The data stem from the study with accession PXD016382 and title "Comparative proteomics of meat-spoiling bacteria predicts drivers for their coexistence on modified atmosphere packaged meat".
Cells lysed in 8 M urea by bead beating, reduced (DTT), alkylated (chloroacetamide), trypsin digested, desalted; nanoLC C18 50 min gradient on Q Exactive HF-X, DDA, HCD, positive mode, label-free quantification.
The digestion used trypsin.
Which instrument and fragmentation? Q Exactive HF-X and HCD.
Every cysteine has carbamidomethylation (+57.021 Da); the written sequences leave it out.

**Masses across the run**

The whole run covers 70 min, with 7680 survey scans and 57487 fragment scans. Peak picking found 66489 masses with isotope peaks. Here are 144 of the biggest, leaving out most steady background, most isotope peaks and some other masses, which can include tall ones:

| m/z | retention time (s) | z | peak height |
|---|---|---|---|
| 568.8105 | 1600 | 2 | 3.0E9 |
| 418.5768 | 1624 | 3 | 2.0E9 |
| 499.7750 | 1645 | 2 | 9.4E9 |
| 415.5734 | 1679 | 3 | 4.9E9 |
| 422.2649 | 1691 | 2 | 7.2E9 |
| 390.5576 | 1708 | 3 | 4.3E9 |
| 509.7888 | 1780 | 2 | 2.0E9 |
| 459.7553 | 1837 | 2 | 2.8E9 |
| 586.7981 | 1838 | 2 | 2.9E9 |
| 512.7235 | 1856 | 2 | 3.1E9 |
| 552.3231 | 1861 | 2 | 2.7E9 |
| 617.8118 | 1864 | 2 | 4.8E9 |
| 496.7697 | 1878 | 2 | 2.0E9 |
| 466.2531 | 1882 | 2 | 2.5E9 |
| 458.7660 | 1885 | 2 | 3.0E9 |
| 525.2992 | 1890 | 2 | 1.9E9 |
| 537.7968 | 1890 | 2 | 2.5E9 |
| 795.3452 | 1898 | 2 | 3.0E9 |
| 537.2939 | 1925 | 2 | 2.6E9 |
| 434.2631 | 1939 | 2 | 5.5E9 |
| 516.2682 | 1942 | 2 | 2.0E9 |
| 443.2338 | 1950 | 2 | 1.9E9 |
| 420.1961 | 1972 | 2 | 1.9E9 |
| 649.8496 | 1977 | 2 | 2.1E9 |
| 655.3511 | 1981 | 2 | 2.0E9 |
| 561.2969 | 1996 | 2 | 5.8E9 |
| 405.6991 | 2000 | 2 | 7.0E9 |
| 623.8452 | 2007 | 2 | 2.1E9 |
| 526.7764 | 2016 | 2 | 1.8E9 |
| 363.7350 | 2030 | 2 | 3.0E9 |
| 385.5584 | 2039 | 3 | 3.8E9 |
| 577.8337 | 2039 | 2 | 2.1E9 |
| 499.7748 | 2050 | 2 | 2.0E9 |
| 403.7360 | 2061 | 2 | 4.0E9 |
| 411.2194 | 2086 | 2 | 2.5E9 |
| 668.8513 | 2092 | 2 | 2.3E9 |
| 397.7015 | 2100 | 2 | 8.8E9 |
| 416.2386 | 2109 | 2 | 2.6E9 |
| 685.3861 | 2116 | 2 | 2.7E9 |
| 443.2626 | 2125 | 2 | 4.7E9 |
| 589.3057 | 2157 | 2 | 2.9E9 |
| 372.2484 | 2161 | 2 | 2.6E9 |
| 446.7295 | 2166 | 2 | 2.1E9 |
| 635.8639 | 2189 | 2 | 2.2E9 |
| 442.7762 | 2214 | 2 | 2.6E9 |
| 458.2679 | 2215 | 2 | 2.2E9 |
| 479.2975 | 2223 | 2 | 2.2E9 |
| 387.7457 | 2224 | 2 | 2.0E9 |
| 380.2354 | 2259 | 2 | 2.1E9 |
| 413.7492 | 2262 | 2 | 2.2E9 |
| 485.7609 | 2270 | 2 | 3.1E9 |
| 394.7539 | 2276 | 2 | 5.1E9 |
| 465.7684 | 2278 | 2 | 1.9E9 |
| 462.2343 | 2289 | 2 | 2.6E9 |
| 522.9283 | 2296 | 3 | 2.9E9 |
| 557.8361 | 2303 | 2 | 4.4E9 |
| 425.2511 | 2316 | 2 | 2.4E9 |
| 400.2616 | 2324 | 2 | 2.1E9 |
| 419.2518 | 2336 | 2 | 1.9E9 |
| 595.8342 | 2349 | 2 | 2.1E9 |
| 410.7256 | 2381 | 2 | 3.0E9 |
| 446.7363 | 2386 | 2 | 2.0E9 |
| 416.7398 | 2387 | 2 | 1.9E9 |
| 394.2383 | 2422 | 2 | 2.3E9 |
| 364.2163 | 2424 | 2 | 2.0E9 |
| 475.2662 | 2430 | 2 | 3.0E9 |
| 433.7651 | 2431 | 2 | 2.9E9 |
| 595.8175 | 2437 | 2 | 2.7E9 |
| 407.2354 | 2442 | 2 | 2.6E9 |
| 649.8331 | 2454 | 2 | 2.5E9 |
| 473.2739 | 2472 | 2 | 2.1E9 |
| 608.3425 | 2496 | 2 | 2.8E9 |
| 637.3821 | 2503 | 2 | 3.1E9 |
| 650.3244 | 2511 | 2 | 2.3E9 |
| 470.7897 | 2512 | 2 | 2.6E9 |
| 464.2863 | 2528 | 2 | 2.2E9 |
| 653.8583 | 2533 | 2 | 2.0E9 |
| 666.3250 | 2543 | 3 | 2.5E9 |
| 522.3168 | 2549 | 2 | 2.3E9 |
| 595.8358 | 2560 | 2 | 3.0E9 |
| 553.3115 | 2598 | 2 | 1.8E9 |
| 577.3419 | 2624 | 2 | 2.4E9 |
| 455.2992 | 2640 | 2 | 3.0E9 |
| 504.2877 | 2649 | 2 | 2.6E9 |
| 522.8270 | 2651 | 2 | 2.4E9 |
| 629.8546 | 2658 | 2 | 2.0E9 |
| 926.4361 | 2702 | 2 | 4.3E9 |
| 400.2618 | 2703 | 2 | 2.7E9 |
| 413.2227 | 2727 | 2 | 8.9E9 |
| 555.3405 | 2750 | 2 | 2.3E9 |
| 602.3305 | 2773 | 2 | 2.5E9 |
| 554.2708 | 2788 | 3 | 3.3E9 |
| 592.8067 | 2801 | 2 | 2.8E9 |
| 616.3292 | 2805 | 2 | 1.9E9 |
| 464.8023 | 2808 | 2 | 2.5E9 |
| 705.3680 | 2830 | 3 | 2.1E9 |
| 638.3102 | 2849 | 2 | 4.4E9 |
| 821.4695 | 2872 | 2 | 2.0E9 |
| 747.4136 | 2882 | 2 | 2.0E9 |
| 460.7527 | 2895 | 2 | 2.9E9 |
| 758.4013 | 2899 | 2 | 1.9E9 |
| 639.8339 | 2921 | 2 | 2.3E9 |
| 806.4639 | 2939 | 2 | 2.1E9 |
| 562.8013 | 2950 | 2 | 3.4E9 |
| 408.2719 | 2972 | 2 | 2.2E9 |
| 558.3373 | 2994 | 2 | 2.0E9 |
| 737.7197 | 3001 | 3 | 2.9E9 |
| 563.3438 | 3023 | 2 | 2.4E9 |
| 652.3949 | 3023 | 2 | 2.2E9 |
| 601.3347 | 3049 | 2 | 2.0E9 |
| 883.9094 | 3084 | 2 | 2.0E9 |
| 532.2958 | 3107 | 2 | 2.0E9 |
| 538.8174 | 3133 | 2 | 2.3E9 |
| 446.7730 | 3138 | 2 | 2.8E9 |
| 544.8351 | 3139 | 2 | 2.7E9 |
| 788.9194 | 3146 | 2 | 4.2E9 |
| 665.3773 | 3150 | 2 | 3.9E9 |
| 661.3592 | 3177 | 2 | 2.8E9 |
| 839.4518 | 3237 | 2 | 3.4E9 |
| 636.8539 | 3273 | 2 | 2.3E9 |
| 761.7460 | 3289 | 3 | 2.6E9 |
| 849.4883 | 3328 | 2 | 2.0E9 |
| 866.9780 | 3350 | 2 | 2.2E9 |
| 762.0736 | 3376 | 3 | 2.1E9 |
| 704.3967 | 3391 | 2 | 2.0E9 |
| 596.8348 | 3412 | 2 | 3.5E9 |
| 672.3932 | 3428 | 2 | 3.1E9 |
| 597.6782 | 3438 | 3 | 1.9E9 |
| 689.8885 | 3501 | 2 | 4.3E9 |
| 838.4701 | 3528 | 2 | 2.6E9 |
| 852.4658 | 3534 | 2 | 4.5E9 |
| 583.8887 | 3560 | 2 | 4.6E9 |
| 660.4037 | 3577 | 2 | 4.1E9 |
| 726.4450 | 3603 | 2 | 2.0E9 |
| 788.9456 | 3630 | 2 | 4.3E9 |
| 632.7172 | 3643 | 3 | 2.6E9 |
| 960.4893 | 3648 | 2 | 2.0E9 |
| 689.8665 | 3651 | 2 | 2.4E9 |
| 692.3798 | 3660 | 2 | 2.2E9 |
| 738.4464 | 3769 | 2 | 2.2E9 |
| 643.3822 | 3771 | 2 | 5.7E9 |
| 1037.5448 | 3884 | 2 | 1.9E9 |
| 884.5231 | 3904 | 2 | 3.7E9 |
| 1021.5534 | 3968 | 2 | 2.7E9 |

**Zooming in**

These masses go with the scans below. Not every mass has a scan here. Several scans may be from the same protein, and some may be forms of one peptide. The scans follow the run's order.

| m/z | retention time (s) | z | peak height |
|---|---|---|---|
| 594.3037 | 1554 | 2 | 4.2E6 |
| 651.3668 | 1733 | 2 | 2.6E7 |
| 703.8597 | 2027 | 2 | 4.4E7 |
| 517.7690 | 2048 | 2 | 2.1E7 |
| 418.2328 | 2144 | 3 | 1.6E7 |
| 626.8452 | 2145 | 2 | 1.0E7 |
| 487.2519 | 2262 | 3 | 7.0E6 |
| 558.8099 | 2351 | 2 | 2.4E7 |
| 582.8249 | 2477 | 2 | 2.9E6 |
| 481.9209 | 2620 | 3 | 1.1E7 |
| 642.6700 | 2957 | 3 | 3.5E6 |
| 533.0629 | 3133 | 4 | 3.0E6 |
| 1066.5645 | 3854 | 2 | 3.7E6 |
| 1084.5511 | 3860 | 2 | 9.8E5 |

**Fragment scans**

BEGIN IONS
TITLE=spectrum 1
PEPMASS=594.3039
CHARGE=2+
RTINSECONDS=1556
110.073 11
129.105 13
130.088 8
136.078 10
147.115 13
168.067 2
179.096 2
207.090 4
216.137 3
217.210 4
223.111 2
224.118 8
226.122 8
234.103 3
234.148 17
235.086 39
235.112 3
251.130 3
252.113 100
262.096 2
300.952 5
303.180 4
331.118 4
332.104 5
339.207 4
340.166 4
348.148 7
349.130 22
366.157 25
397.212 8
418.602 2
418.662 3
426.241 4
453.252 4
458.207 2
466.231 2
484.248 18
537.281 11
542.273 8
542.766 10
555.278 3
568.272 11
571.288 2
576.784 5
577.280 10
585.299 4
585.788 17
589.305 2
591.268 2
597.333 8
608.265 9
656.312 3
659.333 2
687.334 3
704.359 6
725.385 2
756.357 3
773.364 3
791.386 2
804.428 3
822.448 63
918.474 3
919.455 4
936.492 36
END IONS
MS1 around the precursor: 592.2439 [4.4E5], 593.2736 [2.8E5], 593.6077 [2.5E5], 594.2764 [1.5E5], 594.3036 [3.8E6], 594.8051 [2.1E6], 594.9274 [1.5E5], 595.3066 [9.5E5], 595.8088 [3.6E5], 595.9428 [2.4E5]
Potential peptides:
- NHNPQISYSK, probability 99%
Peak labels: 252.113 = b2 | 822.448 = y7 | 235.086 = b2-NH3 | 936.492 = y8 | 366.157 = b3 | 349.130 = b3-NH3 | 484.248 = y4 | 585.788 = precursor-NH3++ | 234.148 = y2 | 129.105 = y1-H2O | 147.115 = y1 | 537.281 = y9++ | 110.073 = imm H | 136.078 = imm Y | 597.333 = y5 | 224.118 = a2 | 397.212 = y3 | 226.122 = int(PQ) | 130.088 = y1-NH3 | 348.148 = b3-H2O | 704.359 = b6 | 340.166 = int(NPQ) | 453.252 = int(NPQI) | 585.299 = precursor-H2O++ | 426.241 = int(PQIS) | 339.207 = int(PQI) | 216.137 = y2-H2O | 234.103 = b2-H2O | 687.334 = b6-NH3 | 918.474 = y8-H2O | 589.305 = int(PQISY) | 591.268 = b5 | 466.231 = y4-H2O | 791.386 = b7

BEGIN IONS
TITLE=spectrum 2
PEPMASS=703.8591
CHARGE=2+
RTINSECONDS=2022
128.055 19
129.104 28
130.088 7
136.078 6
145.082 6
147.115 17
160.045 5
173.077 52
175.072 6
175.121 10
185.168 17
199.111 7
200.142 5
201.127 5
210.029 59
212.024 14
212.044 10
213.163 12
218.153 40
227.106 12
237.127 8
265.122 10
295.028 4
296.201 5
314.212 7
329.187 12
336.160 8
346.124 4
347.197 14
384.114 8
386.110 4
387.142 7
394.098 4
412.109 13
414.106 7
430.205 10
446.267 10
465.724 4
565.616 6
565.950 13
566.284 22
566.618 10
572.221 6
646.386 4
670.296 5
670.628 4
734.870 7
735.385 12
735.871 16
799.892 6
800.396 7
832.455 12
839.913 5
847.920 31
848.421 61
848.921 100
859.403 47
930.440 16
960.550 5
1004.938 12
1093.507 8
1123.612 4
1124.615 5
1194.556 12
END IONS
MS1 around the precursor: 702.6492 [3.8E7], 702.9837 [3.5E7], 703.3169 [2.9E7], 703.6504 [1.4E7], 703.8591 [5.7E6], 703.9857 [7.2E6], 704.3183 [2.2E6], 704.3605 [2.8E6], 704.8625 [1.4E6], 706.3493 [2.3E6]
Potential peptides:
- LVTYAPENENTR, probability 90%
Peak labels: 859.403 = y7 | 185.168 = a2 | 930.440 = y8 | 213.163 = b2 | 1194.556 = y10 | 175.121 = y1 | 430.205 = y7++ | 1093.507 = y9 | 314.212 = b3 | 136.078 = imm Y | 296.201 = b3-H2O | 465.724 = y8++

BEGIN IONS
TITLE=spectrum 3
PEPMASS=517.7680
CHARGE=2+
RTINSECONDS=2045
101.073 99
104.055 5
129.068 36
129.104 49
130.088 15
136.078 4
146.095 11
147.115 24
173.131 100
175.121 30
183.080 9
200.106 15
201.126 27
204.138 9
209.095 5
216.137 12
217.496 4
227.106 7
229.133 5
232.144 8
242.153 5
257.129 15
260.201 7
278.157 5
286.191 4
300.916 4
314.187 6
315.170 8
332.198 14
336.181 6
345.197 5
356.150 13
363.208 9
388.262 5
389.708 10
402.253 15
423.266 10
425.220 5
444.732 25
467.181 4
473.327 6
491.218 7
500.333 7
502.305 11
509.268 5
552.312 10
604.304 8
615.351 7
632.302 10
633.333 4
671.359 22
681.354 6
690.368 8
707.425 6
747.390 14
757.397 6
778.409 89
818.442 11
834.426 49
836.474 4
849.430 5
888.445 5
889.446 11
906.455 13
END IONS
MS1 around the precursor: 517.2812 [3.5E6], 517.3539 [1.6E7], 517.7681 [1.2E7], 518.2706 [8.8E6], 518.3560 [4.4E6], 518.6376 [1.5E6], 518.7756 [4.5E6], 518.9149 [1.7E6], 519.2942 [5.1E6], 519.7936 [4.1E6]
Potential peptides:
- GAQPEEYIK, probability 99%
Peak labels: 101.073 = a2 | 778.409 = y6 | 129.104 = y1-H2O | 129.068 = b2 | 444.732 = y7-H2O++ | 147.115 = y1 | 257.129 = b3 | 130.088 = y1-NH3 | 356.150 = int(PEE) | 889.446 = y7-NH3 | 423.266 = y3 | 632.302 = int(PEEYI) | 389.708 = y6++ | 552.312 = y4 | 260.201 = y2 | 681.354 = y5 | 229.133 = a3 | 136.078 = imm Y
Apparently also in the isolation window: KGPMTEIMK (2+, m/z 517.78): 278.157 = y2 | 757.397 = b7 | 849.430 = y7 | 888.445 = b8 | 906.455 = y8

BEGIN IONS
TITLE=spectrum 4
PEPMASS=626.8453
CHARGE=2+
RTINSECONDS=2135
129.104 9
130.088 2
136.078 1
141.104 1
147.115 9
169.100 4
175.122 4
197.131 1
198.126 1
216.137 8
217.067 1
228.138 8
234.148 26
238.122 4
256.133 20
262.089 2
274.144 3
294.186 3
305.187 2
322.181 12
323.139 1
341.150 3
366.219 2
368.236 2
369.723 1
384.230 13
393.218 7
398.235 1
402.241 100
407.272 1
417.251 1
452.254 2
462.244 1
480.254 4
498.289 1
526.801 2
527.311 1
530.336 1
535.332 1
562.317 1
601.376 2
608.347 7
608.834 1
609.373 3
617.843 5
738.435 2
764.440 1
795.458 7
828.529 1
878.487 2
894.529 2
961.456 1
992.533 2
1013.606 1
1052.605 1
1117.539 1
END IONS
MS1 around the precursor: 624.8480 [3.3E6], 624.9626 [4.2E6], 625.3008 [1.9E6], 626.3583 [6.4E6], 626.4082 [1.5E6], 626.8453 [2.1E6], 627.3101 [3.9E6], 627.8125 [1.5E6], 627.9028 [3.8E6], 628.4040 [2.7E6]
Potential peptides:
- EAGTVGHALLER, probability 90%
Peak labels: 795.458 = y7 | 617.843 = precursor-H2O++ | 175.122 = y1 | 341.150 = b4-H2O | 738.435 = y6 | 601.376 = y5 | 894.529 = y8 | 526.801 = y10++ | 530.336 = y4 | 562.317 = y11++ | 398.235 = y7++ | 417.251 = y3 | 1052.605 = y10 | 498.289 = y9++ | 369.723 = y6++

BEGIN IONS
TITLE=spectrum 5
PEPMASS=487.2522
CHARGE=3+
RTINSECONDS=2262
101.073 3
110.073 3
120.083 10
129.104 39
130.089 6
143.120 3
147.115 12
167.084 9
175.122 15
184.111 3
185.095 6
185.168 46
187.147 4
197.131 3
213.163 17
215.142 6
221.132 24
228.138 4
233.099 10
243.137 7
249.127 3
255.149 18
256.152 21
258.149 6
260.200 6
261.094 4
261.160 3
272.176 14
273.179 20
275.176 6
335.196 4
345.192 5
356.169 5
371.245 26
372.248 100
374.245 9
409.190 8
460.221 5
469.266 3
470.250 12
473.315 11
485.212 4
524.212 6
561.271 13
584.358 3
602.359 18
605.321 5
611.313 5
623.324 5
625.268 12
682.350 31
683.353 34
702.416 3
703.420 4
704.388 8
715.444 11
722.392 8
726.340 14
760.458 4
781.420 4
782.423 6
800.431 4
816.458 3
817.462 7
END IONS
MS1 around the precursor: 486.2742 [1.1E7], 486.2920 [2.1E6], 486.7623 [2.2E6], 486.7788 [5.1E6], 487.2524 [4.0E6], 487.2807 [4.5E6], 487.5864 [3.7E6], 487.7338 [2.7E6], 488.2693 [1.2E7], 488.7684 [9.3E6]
Potential peptides:
- GVDHITVITDSM(ox)R, probability 90%
Peak labels: 129.104 = a2 | 175.122 = y1 | 561.271 = y5-CH4SO | 625.268 = y5 | 704.388 = b7-H2O | 409.190 = b4 | 722.392 = b7 | 817.462 = b8-H2O | 623.324 = b6 | 345.192 = y3-CH4SO | 605.321 = b6-H2O | 460.221 = y4-CH4SO | 110.073 = imm H

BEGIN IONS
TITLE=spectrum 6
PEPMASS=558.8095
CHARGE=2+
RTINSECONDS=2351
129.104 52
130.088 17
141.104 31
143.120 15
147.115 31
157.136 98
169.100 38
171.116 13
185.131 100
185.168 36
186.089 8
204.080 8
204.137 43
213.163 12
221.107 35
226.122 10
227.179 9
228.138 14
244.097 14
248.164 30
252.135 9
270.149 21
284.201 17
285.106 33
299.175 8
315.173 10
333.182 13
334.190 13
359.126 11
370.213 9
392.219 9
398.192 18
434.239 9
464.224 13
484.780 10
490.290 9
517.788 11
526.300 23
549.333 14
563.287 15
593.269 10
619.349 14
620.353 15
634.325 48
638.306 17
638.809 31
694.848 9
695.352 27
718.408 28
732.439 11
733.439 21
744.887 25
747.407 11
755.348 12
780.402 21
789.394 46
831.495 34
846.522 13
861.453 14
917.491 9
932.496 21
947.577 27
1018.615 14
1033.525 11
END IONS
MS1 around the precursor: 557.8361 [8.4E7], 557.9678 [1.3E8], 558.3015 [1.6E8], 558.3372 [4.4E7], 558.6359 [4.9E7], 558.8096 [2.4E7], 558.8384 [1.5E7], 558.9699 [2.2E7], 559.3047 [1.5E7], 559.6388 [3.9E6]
Potential peptides:
- ALANIAESATR, probability 90%
Peak labels: 185.131 = b2 | 157.136 = a2 | 634.325 = y6 | 932.496 = y9 | 563.287 = y5 | 861.453 = y8 | 747.407 = y7 | 370.213 = b4 | 434.239 = y4 | 299.175 = int(LAN)
Apparently also in the isolation window: M(ox)HILDEITK (2+, m/z 558.30): 147.115 = y1 | 248.164 = y2 | 285.106 = b2 | 398.192 = b3 | 490.290 = y4 | 718.408 = y6 | 755.348 = b6 | 831.495 = y7

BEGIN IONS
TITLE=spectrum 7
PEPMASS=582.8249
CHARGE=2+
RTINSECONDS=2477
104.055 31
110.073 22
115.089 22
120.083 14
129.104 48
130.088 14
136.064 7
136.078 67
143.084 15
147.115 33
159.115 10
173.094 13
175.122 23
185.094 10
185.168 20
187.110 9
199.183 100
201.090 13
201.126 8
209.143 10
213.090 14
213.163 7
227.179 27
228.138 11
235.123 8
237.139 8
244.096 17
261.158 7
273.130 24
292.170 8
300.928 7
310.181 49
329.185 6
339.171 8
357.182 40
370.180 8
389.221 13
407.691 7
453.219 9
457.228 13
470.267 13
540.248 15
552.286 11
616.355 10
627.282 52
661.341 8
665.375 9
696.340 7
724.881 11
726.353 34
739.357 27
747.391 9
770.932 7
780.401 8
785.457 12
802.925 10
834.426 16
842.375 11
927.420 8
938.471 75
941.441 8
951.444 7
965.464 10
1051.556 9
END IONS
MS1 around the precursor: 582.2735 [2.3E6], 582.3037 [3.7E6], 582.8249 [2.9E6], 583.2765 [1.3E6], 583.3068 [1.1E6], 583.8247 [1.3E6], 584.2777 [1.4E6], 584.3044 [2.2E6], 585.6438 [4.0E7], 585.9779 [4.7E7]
Potential peptides:
- IIGTDLYQGGK, probability 99%
Peak labels: 199.183 = a2 | 938.471 = y9 | 136.078 = imm Y | 129.104 = y1-H2O | 147.115 = y1 | 227.179 = b2 | 130.088 = y1-NH3 | 389.221 = y4 | 552.286 = y5 | 665.375 = y6 | 1051.556 = y10 | 187.110 = y2-NH3 | 780.401 = y7 | 261.158 = y3
Apparently also in the isolation window: AEMSMAQLER (2+, m/z 583.28): 175.122 = y1 | 201.090 = b2 | 616.355 = y5 | 747.391 = y6 | 834.426 = y7 | 965.464 = y8

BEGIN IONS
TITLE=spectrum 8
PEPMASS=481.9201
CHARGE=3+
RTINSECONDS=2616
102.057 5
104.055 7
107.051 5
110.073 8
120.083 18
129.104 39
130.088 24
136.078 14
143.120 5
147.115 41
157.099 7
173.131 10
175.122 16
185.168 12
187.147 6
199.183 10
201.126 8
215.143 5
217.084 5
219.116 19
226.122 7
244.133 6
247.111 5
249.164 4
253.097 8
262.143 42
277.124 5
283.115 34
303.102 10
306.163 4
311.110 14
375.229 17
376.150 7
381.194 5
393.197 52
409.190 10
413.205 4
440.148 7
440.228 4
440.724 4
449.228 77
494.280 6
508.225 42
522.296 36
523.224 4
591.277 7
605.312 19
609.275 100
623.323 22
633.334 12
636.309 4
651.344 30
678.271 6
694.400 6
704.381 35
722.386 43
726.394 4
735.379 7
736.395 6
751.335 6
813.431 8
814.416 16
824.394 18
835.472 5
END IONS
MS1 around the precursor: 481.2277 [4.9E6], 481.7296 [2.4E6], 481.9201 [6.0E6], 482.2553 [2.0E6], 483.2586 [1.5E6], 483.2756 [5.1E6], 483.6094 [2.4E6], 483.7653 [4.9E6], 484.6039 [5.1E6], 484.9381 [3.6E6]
Compared with scan 5, this peptide measures about 16.00 Da lighter. The peaks in common include scan 5's b4, b6, b7 and y1. Shifted by that mass: that scan's y5 to 609.275.
Potential peptides:
- GVDHITVITDSMR, probability 99%
Peak labels: 609.275 = y5 | 393.197 = y3 | 722.386 = b7 | 508.225 = y4 | 129.104 = a2 | 704.381 = b7-H2O | 623.323 = b6 | 605.312 = b6-H2O | 175.122 = y1 | 173.131 = int(TV-CO) | 409.190 = b4 | 110.073 = imm H | 201.126 = int(TV) | 253.097 = int(DH) | 104.055 = imm M | 157.099 = b2 | 694.400 = a7 | 187.147 = int(IT-CO) | 244.133 = a3 | 217.084 = int(TD) | 215.143 = int(IT) | 835.472 = b8 | 381.194 = a4 | 306.163 = y2

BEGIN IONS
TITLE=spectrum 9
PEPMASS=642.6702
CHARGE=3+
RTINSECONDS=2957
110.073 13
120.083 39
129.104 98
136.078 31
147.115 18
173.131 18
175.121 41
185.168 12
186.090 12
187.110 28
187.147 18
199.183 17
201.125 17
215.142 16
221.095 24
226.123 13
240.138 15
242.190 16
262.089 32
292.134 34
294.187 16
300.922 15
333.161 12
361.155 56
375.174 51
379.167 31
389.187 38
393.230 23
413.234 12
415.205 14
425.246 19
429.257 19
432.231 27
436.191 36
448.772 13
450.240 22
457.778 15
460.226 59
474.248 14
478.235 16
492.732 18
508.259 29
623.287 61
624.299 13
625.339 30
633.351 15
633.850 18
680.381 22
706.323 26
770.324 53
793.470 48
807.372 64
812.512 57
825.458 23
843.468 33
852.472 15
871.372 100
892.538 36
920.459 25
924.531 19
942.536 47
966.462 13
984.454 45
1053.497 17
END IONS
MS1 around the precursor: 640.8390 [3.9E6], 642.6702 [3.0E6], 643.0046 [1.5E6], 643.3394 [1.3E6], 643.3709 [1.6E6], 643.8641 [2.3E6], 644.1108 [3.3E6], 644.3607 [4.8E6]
Potential peptides:
- LKDGTLAGSVLTM(ox)DDAFR, probability 99%
Peak labels: 871.372 = y7 | 807.372 = y7-CH4SO | 623.287 = y5 | 770.324 = y6 | 942.536 = b10 | 984.454 = y8 | 175.121 = y1 | 120.083 = imm F | 436.191 = y7++ | 843.468 = b9 | 508.259 = y4 | 706.323 = y6-CH4SO | 920.459 = y8-CH4SO | 825.458 = b9-H2O | 393.230 = y3 | 924.531 = b10-H2O | 492.732 = y8++ | 242.190 = b2 | 413.234 = b9-H2O++

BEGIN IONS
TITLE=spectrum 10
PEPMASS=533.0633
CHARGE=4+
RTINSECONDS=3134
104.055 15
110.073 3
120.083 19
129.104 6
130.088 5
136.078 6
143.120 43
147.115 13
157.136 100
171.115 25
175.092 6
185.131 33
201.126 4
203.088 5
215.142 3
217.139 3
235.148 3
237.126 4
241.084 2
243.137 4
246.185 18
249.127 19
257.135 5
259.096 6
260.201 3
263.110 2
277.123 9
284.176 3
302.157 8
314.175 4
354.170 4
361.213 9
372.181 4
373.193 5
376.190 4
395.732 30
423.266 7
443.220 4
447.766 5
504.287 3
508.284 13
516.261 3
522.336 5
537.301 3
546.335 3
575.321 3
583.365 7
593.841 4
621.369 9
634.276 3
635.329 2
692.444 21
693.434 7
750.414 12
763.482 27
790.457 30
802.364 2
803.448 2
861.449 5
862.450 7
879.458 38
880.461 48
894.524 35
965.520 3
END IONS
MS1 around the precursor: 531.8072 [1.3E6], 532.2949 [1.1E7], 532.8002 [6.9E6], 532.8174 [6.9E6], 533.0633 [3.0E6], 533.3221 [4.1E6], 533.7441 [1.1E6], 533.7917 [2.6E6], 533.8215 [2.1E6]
Potential peptides: unassigned

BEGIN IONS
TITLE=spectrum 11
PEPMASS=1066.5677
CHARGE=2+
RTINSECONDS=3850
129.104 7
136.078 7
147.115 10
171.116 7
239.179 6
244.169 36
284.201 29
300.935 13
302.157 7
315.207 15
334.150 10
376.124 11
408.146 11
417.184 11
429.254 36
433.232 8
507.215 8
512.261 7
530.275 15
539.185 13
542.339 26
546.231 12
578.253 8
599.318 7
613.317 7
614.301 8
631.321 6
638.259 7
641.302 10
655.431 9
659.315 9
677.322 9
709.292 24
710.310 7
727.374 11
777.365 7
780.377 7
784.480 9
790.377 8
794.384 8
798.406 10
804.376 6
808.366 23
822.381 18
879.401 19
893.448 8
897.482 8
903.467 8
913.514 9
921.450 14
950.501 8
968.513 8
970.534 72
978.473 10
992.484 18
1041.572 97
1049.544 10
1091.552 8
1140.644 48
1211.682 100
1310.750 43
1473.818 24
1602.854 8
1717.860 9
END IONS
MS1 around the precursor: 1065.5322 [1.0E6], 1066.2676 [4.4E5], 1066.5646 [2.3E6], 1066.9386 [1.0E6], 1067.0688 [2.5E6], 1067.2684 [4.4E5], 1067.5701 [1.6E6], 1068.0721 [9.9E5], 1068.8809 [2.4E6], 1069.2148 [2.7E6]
Potential peptides:
- IGIMDEYVAVAGEEIINAPK, probability 99%
Peak labels: 1211.682 = y12 | 1041.572 = y10 | 970.534 = y9 | 1140.644 = y11 | 1310.750 = y13 | 429.254 = y4 | 244.169 = y2 | 284.201 = b3 | 542.339 = y5 | 1473.818 = y14 | 992.484 = b9 | 822.381 = b7 | 530.275 = b5 | 315.207 = y3 | 921.450 = b8 | 539.185 = int(MDEY) | 376.124 = int(MDE) | 417.184 = int(GIMD) | 408.146 = int(DEY) | 641.302 = b6-H2O | 147.115 = y1 | 913.514 = y8 | 659.315 = b6 | 1091.552 = b10 | 507.215 = int(DEYV) | 794.384 = a7 | 1602.854 = y15 | 512.261 = b5-H2O | 129.104 = y1-H2O | 136.078 = imm Y | 171.116 = b2 | 302.157 = int(GIM) | 804.376 = b7-H2O | 631.321 = a6

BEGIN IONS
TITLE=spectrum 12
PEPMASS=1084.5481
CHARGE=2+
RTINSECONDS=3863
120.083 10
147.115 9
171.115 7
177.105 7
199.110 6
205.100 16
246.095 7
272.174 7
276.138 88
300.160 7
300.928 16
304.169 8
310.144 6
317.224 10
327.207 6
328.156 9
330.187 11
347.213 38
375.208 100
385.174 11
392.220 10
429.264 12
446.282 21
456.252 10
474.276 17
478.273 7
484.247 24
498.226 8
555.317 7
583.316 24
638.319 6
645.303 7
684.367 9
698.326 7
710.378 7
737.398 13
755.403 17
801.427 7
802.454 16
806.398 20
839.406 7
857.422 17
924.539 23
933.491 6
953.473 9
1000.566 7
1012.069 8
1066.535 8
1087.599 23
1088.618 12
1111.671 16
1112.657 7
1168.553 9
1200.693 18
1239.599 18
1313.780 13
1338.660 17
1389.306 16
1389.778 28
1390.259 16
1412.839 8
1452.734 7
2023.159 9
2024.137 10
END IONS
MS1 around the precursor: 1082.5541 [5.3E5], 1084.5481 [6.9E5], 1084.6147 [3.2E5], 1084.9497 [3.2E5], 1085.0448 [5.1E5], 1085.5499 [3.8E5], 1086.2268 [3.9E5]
Potential peptides:
- IEGTWEIVATNFPMWTSGK selected as M+1, probability 90%
Peak labels: 806.398 = y7 | 1239.599 = y11 | 1338.660 = y12 | 392.220 = y4 | 120.083 = imm F | 147.115 = y1 | 953.473 = y8 | 1168.553 = y10 | 698.326 = b6-H2O | 300.160 = b3

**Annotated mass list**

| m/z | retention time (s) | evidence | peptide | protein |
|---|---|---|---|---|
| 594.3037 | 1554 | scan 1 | NHNPQISYSK | Lipocalin-like domain-containing protein (A0A1D2L6U9) |
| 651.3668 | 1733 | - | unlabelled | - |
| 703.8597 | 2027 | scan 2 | LVTYAPENENTR | nagA |
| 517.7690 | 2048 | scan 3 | GAQPEEYIK | nagA |
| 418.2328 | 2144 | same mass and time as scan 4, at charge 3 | EAGTVGHALLER | nagA |
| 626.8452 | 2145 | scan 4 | EAGTVGHALLER | nagA |
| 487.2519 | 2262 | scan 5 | GVDHITVITDSM(ox)R | nagA |
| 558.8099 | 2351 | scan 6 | ALANIAESATR | nagA |
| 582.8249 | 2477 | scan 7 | IIGTDLYQGGK | Lipocalin-like domain-containing protein (A0A1D2L6U9) |
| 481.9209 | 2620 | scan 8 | GVDHITVITDSMR | nagA |
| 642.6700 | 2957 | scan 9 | LKDGTLAGSVLTM(ox)DDAFR | nagA |
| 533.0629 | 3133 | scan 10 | unlabelled | - |
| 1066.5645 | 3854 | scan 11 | IGIMDEYVAVAGEEIINAPK | nagA |
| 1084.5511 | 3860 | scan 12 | IEGTWEIVATNFPMWTSGK selected as M+1 | Lipocalin-like domain-containing protein (A0A1D2L6U9) |

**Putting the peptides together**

- Scans 1, 7 and 12: 3 peptides of Lipocalin-like domain-containing protein (CNY62_01105, A0A1D2L6U9). These scans cover residues 8-36 and 59-69 of its 147 residues.
- Scans 2, 3, 4, 5, 6, 8, 9 and 11: 7 peptides of N-acetylglucosamine-6-phosphate deacetylase (nagA, A0A1D2LZL7). These scans cover residues 31-50, 109-119, 139-147, 167-178, 225-236, 262-274 and 299-316 of its 381 residues.